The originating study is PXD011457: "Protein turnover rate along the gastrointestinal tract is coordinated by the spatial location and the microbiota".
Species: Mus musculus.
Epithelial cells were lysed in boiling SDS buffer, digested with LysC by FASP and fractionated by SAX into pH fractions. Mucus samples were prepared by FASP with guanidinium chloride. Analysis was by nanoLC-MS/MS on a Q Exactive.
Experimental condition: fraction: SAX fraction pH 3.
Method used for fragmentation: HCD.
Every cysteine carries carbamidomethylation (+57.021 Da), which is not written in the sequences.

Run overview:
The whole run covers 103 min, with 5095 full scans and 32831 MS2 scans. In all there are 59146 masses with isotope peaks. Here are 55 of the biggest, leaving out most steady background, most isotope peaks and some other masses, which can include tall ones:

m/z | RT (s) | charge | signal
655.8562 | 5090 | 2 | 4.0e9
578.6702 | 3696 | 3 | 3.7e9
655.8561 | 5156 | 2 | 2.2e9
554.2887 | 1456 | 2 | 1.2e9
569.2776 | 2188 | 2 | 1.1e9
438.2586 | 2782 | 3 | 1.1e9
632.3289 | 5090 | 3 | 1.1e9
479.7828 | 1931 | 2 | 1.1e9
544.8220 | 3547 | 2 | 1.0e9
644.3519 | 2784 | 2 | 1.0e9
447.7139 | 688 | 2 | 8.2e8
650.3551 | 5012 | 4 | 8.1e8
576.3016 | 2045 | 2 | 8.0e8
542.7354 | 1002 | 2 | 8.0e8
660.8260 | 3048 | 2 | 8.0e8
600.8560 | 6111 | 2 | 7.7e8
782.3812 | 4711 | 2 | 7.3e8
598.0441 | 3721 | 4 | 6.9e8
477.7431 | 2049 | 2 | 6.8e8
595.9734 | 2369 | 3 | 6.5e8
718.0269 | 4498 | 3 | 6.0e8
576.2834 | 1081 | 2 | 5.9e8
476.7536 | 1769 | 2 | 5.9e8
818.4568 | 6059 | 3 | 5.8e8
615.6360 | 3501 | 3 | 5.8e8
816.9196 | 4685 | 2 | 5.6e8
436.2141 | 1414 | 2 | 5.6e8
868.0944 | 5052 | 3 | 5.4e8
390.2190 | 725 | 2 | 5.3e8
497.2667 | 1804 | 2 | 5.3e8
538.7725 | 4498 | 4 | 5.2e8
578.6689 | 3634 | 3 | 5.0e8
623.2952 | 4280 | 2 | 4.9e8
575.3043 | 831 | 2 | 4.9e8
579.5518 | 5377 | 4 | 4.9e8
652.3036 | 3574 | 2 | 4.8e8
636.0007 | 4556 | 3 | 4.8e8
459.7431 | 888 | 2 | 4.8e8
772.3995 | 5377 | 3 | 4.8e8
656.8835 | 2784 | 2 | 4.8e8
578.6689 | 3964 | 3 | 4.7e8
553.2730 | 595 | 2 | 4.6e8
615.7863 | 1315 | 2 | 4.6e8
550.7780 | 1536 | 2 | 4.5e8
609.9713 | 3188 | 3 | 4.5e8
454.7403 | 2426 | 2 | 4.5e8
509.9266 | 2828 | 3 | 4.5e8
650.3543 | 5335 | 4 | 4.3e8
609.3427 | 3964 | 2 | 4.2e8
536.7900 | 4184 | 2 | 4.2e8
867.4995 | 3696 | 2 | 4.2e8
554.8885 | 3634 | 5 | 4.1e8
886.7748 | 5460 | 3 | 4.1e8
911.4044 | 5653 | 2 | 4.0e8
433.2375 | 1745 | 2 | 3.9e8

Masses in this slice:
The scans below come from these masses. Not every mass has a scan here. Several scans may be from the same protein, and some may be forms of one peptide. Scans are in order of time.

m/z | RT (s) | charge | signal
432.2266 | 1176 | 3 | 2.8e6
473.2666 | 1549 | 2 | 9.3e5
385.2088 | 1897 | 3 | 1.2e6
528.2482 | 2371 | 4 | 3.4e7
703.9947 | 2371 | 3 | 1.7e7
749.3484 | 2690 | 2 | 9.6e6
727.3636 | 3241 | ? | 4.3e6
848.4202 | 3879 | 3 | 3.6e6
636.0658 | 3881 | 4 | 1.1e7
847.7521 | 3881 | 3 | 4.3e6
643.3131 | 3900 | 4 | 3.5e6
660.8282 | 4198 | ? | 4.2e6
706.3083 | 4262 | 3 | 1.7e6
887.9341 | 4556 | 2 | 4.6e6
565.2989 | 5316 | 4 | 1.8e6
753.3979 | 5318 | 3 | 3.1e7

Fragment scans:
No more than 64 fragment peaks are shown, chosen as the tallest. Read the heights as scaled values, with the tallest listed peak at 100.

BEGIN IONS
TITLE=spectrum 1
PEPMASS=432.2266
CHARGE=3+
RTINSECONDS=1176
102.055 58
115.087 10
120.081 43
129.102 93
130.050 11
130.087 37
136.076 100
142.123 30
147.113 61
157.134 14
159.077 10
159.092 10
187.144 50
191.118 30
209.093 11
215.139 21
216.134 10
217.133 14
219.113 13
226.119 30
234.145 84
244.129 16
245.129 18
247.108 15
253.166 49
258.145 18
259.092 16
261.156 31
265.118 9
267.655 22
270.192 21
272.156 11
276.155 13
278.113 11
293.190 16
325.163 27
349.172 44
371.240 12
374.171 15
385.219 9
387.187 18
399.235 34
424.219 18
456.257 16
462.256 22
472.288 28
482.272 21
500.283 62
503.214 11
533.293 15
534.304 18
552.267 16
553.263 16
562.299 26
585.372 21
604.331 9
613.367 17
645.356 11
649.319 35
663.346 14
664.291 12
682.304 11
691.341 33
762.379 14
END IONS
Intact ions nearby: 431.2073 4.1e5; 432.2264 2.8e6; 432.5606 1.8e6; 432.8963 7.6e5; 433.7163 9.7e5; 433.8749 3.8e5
Ranking: {"LRETLEEYNK": 0.99}
From: Homeobox protein cut-like 1 (Cux1, P53564)
Peaks accounted for: [(147.113, "y1"), (261.156, "y2"), (424.219, "y3"), (553.263, "y4"), (682.304, "y5"), (270.192, "b2"), (399.235, "b3"), (500.283, "b4"), (613.367, "b5"), (129.102, "y1-H2O"), (130.087, "y1-NH3"), (244.129, "y2-NH3"), (664.291, "y5-H2O"), (253.166, "b2-NH3"), (191.118, "b3-H2O^2"), (482.272, "b4-H2O"), (371.240, "a3"), (472.288, "a4"), (585.372, "a5"), (102.055, "imm. E"), (136.076, "imm. Y")]

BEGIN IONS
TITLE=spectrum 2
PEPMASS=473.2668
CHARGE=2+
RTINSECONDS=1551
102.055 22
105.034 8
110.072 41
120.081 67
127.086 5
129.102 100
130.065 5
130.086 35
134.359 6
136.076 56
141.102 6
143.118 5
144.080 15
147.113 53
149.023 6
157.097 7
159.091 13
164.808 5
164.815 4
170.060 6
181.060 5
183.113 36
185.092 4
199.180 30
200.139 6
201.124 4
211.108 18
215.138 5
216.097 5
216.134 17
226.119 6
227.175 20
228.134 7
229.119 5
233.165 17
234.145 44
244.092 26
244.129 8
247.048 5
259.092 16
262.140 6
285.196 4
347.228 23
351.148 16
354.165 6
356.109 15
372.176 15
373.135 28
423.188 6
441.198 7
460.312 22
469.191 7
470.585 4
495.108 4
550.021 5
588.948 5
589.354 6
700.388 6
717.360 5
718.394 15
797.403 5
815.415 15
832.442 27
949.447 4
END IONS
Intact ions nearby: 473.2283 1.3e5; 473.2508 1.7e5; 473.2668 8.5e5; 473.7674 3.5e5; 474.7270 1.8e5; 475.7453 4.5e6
Ranking: {"LNEELLSK": 0.99}
From: EF-hand calcium-binding domain-containing protein 14 (Efcab14, Q8BGQ6)
Peaks accounted for: [(147.113, "y1"), (234.145, "y2"), (347.228, "y3"), (460.312, "y4"), (589.354, "y5"), (718.394, "y6"), (832.442, "y7"), (228.134, "b2"), (129.102, "y1-H2O"), (130.086, "y1-NH3"), (216.134, "y2-H2O"), (700.388, "y6-H2O"), (815.415, "y7-NH3"), (211.108, "b2-NH3"), (469.191, "b4-NH3"), (200.139, "a2"), (354.165, "int. EEL-H2O"), (372.176, "int. EEL"), (373.135, "int. NEE"), (102.055, "imm. E")]

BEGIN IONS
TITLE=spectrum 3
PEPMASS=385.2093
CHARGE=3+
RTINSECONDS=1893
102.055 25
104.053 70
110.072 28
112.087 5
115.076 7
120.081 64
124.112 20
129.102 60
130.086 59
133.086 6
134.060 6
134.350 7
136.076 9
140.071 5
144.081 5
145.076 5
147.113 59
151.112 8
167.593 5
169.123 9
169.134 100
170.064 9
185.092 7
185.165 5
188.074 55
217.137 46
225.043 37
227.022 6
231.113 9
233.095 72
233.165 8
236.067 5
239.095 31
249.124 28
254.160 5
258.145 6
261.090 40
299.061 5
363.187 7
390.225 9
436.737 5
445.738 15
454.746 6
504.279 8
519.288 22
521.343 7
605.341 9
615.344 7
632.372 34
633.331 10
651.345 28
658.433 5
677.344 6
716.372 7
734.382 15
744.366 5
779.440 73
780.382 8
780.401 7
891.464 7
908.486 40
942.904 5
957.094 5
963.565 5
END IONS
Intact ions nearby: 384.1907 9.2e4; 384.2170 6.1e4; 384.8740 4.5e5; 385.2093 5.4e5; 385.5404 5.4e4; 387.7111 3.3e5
Ranking: {"IMEFIRSEK via the M+1 peak": 0.99}
From: 5'-3' exoribonuclease 1 (Xrn1, P97789)
Peaks accounted for: [(147.113, "y1"), (363.187, "y3"), (519.288, "y4"), (632.372, "y5"), (779.440, "y6"), (390.225, "y6^2"), (908.486, "y7"), (454.746, "y7^2"), (129.102, "y1-H2O"), (130.086, "y1-NH3"), (258.145, "y2-H2O"), (615.344, "y5-NH3"), (891.464, "y7-NH3"), (445.738, "y7-H2O^2"), (217.137, "a2"), (233.095, "int. ME-CO"), (261.090, "int. ME"), (102.055, "imm. E"), (104.053, "imm. M"), (112.087, "imm. R-NH3"), (120.081, "imm. F")]

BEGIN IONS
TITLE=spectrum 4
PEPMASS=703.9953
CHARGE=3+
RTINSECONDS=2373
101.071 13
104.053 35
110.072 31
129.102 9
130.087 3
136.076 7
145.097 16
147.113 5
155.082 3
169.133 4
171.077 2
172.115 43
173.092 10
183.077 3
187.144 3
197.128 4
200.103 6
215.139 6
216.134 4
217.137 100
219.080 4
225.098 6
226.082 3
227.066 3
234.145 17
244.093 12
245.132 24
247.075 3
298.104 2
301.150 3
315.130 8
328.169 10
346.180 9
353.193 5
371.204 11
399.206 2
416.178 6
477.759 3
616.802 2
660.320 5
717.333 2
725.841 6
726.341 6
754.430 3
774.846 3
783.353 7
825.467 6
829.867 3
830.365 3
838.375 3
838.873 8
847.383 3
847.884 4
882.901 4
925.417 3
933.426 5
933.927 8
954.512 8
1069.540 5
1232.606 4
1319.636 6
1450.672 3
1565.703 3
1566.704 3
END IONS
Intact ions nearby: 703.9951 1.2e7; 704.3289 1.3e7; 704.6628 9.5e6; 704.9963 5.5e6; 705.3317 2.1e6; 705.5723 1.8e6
Ranking: {"MLTAQDMSYDEARNLHSK": 0.99}
From: Spectrin beta chain, non-erythrocytic 1 (Sptbn1, Q62261)
Peaks accounted for: [(147.113, "y1"), (234.145, "y2"), (371.204, "y3"), (754.430, "y6"), (825.467, "y7"), (954.512, "y8"), (477.759, "y8^2"), (1069.540, "y9"), (1232.606, "y10"), (616.802, "y10^2"), (1319.636, "y11"), (660.320, "y11^2"), (1450.672, "y12"), (725.841, "y12^2"), (1565.703, "y13"), (783.353, "y13^2"), (847.383, "y14^2"), (882.901, "y15^2"), (933.426, "y16^2"), (245.132, "b2"), (346.180, "b3"), (129.102, "y1-H2O"), (130.087, "y1-NH3"), (216.134, "y2-H2O"), (353.193, "y3-H2O"), (717.333, "y12-NH3^2"), (774.846, "y13-NH3^2"), (838.375, "y14-H2O^2"), (838.873, "y14-NH3^2"), (328.169, "b3-H2O"), (399.206, "b4-H2O"), (217.137, "a2"), (145.097, "int. TA-CO"), (155.082, "int. TA-H2O"), (173.092, "int. TA"), (187.144, "int. LT-CO"), (197.128, "int. LT-H2O"), (200.103, "int. AQ"), (215.139, "int. LT"), (219.080, "int. MS"), (225.098, "int. HS"), (244.093, "int. QD"), (247.075, "int. DM"), (301.150, "int. TAQ"), (315.130, "int. AQD"), (416.178, "int. TAQD"), (101.071, "imm. Q"), (104.053, "imm. M"), (110.072, "imm. H"), (136.076, "imm. Y"), (726.341, "y12^2 13C"), (847.884, "y14^2 13C"), (933.927, "y16^2 13C"), (1566.704, "y13 13C")]

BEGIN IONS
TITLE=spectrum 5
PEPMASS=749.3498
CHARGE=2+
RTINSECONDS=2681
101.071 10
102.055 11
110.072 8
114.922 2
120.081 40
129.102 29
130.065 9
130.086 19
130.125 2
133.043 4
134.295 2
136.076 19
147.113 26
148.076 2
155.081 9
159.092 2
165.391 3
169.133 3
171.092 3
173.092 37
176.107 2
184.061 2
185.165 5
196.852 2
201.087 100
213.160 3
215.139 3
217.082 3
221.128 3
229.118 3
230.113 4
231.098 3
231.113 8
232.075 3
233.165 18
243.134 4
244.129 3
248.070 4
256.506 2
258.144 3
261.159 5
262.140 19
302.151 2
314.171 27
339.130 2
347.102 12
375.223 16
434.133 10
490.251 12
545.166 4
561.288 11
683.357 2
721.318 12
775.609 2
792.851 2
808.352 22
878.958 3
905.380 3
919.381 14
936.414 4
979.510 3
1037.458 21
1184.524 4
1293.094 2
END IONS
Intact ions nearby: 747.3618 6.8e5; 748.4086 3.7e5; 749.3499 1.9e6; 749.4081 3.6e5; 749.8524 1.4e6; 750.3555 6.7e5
Ranking: {"AELFTQSCADLDK": 0.99}
From: Spectrin beta chain, non-erythrocytic 1 (Sptbn1, Q62261)
Peaks accounted for: [(147.113, "y1"), (262.140, "y2"), (375.223, "y3"), (490.251, "y4"), (561.288, "y5"), (721.318, "y6"), (808.352, "y7"), (936.414, "y8"), (1037.458, "y9"), (1184.524, "y10"), (201.087, "b2"), (314.171, "b3"), (129.102, "y1-H2O"), (130.086, "y1-NH3"), (244.129, "y2-H2O"), (173.092, "a2"), (215.139, "int. EL-CO"), (229.118, "int. DL"), (230.113, "int. TQ"), (232.075, "int. CA"), (233.165, "int. LF-CO"), (243.134, "int. EL"), (248.070, "int. SC"), (261.159, "int. LF"), (347.102, "int. CAD"), (434.133, "int. SCAD"), (101.071, "imm. Q"), (102.055, "imm. E"), (120.081, "imm. F"), (133.043, "imm. C(cam)")]

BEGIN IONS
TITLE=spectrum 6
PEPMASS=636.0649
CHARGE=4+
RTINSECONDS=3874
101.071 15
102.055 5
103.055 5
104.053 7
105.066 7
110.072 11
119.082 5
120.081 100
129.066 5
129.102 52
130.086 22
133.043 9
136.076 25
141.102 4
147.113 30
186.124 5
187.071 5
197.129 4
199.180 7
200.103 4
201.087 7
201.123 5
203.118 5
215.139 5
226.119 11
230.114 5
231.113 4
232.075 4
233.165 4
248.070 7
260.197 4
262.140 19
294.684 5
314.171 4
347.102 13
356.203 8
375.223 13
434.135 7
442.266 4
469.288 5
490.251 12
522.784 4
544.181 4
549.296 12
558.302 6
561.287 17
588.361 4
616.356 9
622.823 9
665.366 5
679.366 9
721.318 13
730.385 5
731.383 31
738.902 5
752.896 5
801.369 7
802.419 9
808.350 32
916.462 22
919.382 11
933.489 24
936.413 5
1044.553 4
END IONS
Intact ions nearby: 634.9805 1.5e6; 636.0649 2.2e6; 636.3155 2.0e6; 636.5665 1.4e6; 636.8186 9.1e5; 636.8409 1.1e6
Against scan 5, this peptide measures about 1043.55 Da heavier. Recurring here: that scan's y1, y2, y3, y4, y5, y6, y7 and y8.
Ranking: {"AQRLFDANKAELFTQSCADLDK": 0.99}
From: Spectrin beta chain, non-erythrocytic 1 (Sptbn1, Q62261)
Peaks accounted for: [(147.113, "y1"), (262.140, "y2"), (375.223, "y3"), (490.251, "y4"), (561.287, "y5"), (721.318, "y6"), (808.350, "y7"), (936.413, "y8"), (200.103, "b2"), (356.203, "b3"), (469.288, "b4"), (616.356, "b5"), (731.383, "b6"), (802.419, "b7"), (916.462, "b8"), (1044.553, "b9"), (522.784, "b9^2"), (558.302, "b10^2"), (622.823, "b11^2"), (679.366, "b12^2"), (752.896, "b13^2"), (129.102, "y1-H2O"), (130.086, "y1-NH3"), (919.382, "y8-NH3"), (549.296, "b10-H2O^2"), (588.361, "a5"), (187.071, "int. DA"), (201.087, "int. AE"), (230.114, "int. TQ"), (232.075, "int. CA"), (248.070, "int. SC"), (314.171, "int. AEL"), (347.102, "int. CAD"), (434.135, "int. SCAD"), (442.266, "int. KAEL"), (101.071, "imm. Q"), (102.055, "imm. E"), (120.081, "imm. F"), (133.043, "imm. C(cam)")]

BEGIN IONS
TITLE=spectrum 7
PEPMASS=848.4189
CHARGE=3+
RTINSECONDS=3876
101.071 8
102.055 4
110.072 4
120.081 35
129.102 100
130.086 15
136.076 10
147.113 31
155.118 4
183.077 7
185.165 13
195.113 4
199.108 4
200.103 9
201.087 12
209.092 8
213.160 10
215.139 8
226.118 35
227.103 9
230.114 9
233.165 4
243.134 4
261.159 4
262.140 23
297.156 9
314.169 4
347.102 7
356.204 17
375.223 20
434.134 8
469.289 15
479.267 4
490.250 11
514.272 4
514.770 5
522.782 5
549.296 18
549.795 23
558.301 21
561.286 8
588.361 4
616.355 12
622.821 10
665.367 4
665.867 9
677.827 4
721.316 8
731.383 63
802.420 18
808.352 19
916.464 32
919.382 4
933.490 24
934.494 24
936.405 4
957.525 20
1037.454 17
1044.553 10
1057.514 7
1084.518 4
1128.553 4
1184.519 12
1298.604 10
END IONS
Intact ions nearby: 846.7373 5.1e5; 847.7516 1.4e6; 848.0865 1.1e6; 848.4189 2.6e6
Ranking: {"AQRLFDANKAELFTQSCADLDK via the M+2 peak": 0.99}
From: Spectrin beta chain, non-erythrocytic 1 (Sptbn1, Q62261)
Peaks accounted for: [(147.113, "y1"), (262.140, "y2"), (375.223, "y3"), (490.250, "y4"), (561.286, "y5"), (721.316, "y6"), (808.352, "y7"), (936.405, "y8"), (1037.454, "y9"), (1184.519, "y10"), (200.103, "b2"), (356.204, "b3"), (469.289, "b4"), (616.355, "b5"), (731.383, "b6"), (802.420, "b7"), (916.464, "b8"), (1044.553, "b9"), (522.782, "b9^2"), (558.301, "b10^2"), (622.821, "b11^2"), (129.102, "y1-H2O"), (130.086, "y1-NH3"), (919.382, "y8-NH3"), (1084.518, "y19-H2O^2"), (183.077, "b2-NH3"), (514.272, "b9-NH3^2"), (549.296, "b10-H2O^2"), (588.361, "a5"), (201.087, "int. AE"), (215.139, "int. EL-CO"), (230.114, "int. TQ"), (233.165, "int. LF-CO"), (243.134, "int. EL"), (261.159, "int. LF"), (314.169, "int. AEL"), (347.102, "int. CAD"), (434.134, "int. SCAD"), (101.071, "imm. Q"), (102.055, "imm. E"), (120.081, "imm. F"), (514.770, "b9-NH3^2 13C"), (549.795, "b10-H2O^2 13C")]

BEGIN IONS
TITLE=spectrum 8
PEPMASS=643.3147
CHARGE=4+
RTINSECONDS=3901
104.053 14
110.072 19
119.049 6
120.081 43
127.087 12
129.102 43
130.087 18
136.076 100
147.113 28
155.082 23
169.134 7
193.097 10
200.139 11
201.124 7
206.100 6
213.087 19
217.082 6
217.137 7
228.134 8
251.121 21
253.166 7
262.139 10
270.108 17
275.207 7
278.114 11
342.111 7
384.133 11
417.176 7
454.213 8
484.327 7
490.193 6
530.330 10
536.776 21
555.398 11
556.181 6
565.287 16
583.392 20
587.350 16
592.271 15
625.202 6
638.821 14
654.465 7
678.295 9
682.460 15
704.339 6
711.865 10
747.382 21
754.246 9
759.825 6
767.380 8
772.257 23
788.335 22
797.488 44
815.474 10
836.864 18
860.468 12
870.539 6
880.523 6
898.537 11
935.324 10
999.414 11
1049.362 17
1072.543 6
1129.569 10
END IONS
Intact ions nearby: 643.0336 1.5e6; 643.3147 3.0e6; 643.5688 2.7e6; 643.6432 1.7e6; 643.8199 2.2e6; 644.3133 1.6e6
Ranking: {"LRLTVVDTPGYGDAINCRDCFK": 0.90}
From: Septin-2 (Septin2, P42208)
Peaks accounted for: [(147.113, "y1"), (454.213, "y3"), (999.414, "y7"), (592.271, "y9^2"), (678.295, "y11^2"), (759.825, "y12^2"), (788.335, "y13^2"), (836.864, "y14^2"), (484.327, "b4"), (583.392, "b5"), (682.460, "b6"), (797.488, "b7"), (898.537, "b8"), (129.102, "y1-H2O"), (130.087, "y1-NH3"), (253.166, "b2-NH3"), (127.087, "b2-NH3^2"), (880.523, "b8-H2O"), (555.398, "a5"), (654.465, "a6"), (870.539, "a8"), (638.821, "p-H2O^4"), (155.082, "int. PG"), (200.139, "int. IN-CO"), (201.124, "int. TV"), (217.082, "int. DT"), (228.134, "int. IN"), (278.114, "int. GYG"), (490.193, "int. PGYGD"), (120.081, "imm. F"), (136.076, "imm. Y")]

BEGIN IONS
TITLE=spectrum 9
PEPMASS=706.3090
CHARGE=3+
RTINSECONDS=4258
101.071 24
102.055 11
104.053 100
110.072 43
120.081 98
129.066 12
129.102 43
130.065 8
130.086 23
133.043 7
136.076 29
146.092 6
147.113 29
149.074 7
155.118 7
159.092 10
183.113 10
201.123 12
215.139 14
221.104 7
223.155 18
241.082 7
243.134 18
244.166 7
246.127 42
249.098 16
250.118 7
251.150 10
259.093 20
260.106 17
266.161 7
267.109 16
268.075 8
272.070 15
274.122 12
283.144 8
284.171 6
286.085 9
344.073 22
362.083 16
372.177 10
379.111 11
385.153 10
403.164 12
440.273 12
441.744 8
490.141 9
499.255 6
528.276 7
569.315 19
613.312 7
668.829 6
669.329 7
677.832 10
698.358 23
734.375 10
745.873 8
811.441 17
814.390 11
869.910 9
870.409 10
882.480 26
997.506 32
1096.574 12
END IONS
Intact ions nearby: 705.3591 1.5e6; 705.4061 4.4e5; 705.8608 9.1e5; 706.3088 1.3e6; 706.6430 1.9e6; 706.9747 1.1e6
Ranking: {"CSMQ(-17.03)CLEEVDALEERHK": 0.70}
From: Thiopurine S-methyltransferase (Tpmt, O55060), if the peptide is right
Peaks accounted for: [(147.113, "y1"), (284.171, "y2"), (440.273, "y3"), (569.315, "y4"), (698.358, "y5"), (811.441, "y6"), (882.480, "y7"), (441.744, "y7^2"), (997.506, "y8"), (499.255, "y8^2"), (1096.574, "y9"), (613.312, "y10^2"), (677.832, "y11^2"), (734.375, "y12^2"), (814.390, "y13^2"), (869.910, "y14^2"), (379.111, "b3"), (490.141, "b4"), (129.102, "y1-H2O"), (130.086, "y1-NH3"), (266.161, "y2-H2O"), (668.829, "y11-H2O^2"), (133.043, "a1"), (215.139, "int. LE-CO"), (241.082, "int. EE-H2O"), (243.134, "int. LE"), (246.127, "int. CL-CO"), (259.093, "int. EE"), (272.070, "int. Q(-17.03)C"), (274.122, "int. CL"), (372.177, "int. LEE"), (385.153, "int. Q(-17.03)CL"), (403.164, "int. CLE"), (528.276, "int. LEER"), (102.055, "imm. E"), (104.053, "imm. M"), (110.072, "imm. H"), (669.329, "y11-H2O^2 13C"), (870.409, "y14^2 13C")]

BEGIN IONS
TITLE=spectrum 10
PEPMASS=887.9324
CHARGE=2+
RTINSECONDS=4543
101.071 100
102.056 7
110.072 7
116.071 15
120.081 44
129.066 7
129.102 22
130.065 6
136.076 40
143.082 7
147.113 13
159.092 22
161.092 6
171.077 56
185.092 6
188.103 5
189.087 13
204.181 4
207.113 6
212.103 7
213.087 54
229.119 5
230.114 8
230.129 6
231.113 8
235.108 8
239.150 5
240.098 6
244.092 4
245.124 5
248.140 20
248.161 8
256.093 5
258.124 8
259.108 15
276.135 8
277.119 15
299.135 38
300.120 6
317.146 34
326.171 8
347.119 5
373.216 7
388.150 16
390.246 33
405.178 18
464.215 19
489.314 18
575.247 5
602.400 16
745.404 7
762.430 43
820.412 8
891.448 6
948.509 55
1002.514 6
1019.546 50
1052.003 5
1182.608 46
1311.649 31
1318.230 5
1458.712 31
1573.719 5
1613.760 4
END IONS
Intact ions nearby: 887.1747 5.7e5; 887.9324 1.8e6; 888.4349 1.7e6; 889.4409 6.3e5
Ranking: {"STQFEYAWCLVRSK": 0.99}
From: Mitochondrial fission 1 protein (Fis1, Q9CQ92)
Peaks accounted for: [(147.113, "y1"), (390.246, "y3"), (489.314, "y4"), (602.400, "y5"), (762.430, "y6"), (948.509, "y7"), (1019.546, "y8"), (1182.608, "y9"), (1311.649, "y10"), (1458.712, "y11"), (189.087, "b2"), (317.146, "b3"), (464.215, "b4"), (129.102, "y1-H2O"), (373.216, "y3-NH3"), (745.404, "y6-NH3"), (1002.514, "y8-NH3"), (171.077, "b2-H2O"), (299.135, "b3-H2O"), (300.120, "b3-NH3"), (575.247, "b5-H2O"), (161.092, "a2"), (207.113, "int. YA-CO"), (212.103, "int. TQ-H2O"), (230.114, "int. TQ"), (230.129, "int. AW-CO"), (235.108, "int. YA"), (248.140, "int. QF-CO"), (258.124, "int. AW"), (259.108, "int. FE-H2O"), (276.135, "int. QF"), (277.119, "int. FE"), (347.119, "int. WC"), (405.178, "int. QFE"), (101.071, "imm. Q"), (102.056, "imm. E"), (120.081, "imm. F"), (136.076, "imm. Y"), (159.092, "imm. W")]

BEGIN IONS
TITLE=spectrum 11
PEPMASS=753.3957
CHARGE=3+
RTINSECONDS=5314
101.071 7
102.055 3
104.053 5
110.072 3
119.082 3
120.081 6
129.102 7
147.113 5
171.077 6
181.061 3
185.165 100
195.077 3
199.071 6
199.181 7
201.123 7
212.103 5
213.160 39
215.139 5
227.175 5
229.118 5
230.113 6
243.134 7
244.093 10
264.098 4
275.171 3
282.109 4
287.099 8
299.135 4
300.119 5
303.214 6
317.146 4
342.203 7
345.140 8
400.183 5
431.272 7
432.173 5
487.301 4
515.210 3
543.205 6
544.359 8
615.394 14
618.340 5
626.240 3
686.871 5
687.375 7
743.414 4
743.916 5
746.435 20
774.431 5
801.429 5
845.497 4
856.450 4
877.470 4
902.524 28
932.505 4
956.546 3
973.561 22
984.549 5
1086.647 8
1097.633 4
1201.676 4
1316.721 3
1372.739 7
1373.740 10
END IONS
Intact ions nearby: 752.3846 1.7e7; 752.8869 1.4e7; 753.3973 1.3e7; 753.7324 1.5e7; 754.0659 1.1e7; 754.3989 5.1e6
Ranking: {"VIESTQDLGNDLAGVMALQRK": 0.99}
From: Spectrin beta chain, non-erythrocytic 1 (Sptbn1, Q62261)
Peaks accounted for: [(147.113, "y1"), (303.214, "y2"), (431.272, "y3"), (544.359, "y4"), (615.394, "y5"), (746.435, "y6"), (845.497, "y7"), (902.524, "y8"), (973.561, "y9"), (1086.647, "y10"), (1201.676, "y11"), (1372.739, "y13"), (686.871, "y13^2"), (743.414, "y14^2"), (213.160, "b2"), (342.203, "b3"), (129.102, "y1-H2O"), (856.450, "y16-NH3^2"), (185.165, "a2"), (201.123, "int. DL-CO"), (212.103, "int. TQ-H2O"), (215.139, "int. IE-CO"), (229.118, "int. DL"), (230.113, "int. TQ"), (243.134, "int. IE"), (244.093, "int. QD"), (287.099, "int. GND"), (299.135, "int. STQ-H2O"), (317.146, "int. STQ"), (345.140, "int. TQD"), (400.183, "int. DLGN"), (432.173, "int. STQD"), (101.071, "imm. Q"), (102.055, "imm. E"), (104.053, "imm. M"), (687.375, "y13^2 13C"), (743.916, "y14^2 13C"), (1373.740, "y13 13C")]

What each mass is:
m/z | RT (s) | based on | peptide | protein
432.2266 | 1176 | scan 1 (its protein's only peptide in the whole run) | LRETLEEYNK | Cux1 (rests on one peptide)
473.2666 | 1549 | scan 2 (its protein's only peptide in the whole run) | LNEELLSK | Efcab14 (rests on one peptide)
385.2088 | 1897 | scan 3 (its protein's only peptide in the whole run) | IMEFIRSEK via the M+1 peak | Xrn1 (rests on one peptide)
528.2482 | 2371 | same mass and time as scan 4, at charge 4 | MLTAQDMSYDEARNLHSK | Sptbn1
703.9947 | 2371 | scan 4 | MLTAQDMSYDEARNLHSK | Sptbn1
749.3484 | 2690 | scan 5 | AELFTQSCADLDK | Sptbn1
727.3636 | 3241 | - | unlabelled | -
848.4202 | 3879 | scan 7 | AQRLFDANKAELFTQSCADLDK via the M+2 peak | Sptbn1
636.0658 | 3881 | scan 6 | AQRLFDANKAELFTQSCADLDK | Sptbn1
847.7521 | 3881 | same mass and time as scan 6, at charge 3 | AQRLFDANKAELFTQSCADLDK | Sptbn1
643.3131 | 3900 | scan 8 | LRLTVVDTPGYGDAINCRDCFK | Septin2
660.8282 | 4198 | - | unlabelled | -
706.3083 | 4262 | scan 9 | CSMQ(-17.03)CLEEVDALEERHK (uncertain) | Tpmt, if the peptide is right
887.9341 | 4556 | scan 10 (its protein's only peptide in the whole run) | STQFEYAWCLVRSK | Fis1 (rests on one peptide)
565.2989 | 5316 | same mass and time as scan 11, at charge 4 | VIESTQDLGNDLAGVMALQRK | Sptbn1
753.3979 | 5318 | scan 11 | VIESTQDLGNDLAGVMALQRK | Sptbn1

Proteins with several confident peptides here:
- Scans 4, 5, 6, 7 and 11: 4 peptides of Spectrin beta chain, non-erythrocytic 1 (Sptbn1, Q62261). These scans cover residues 977-997, 1295-1312 and 1373-1394 of its 2363 residues.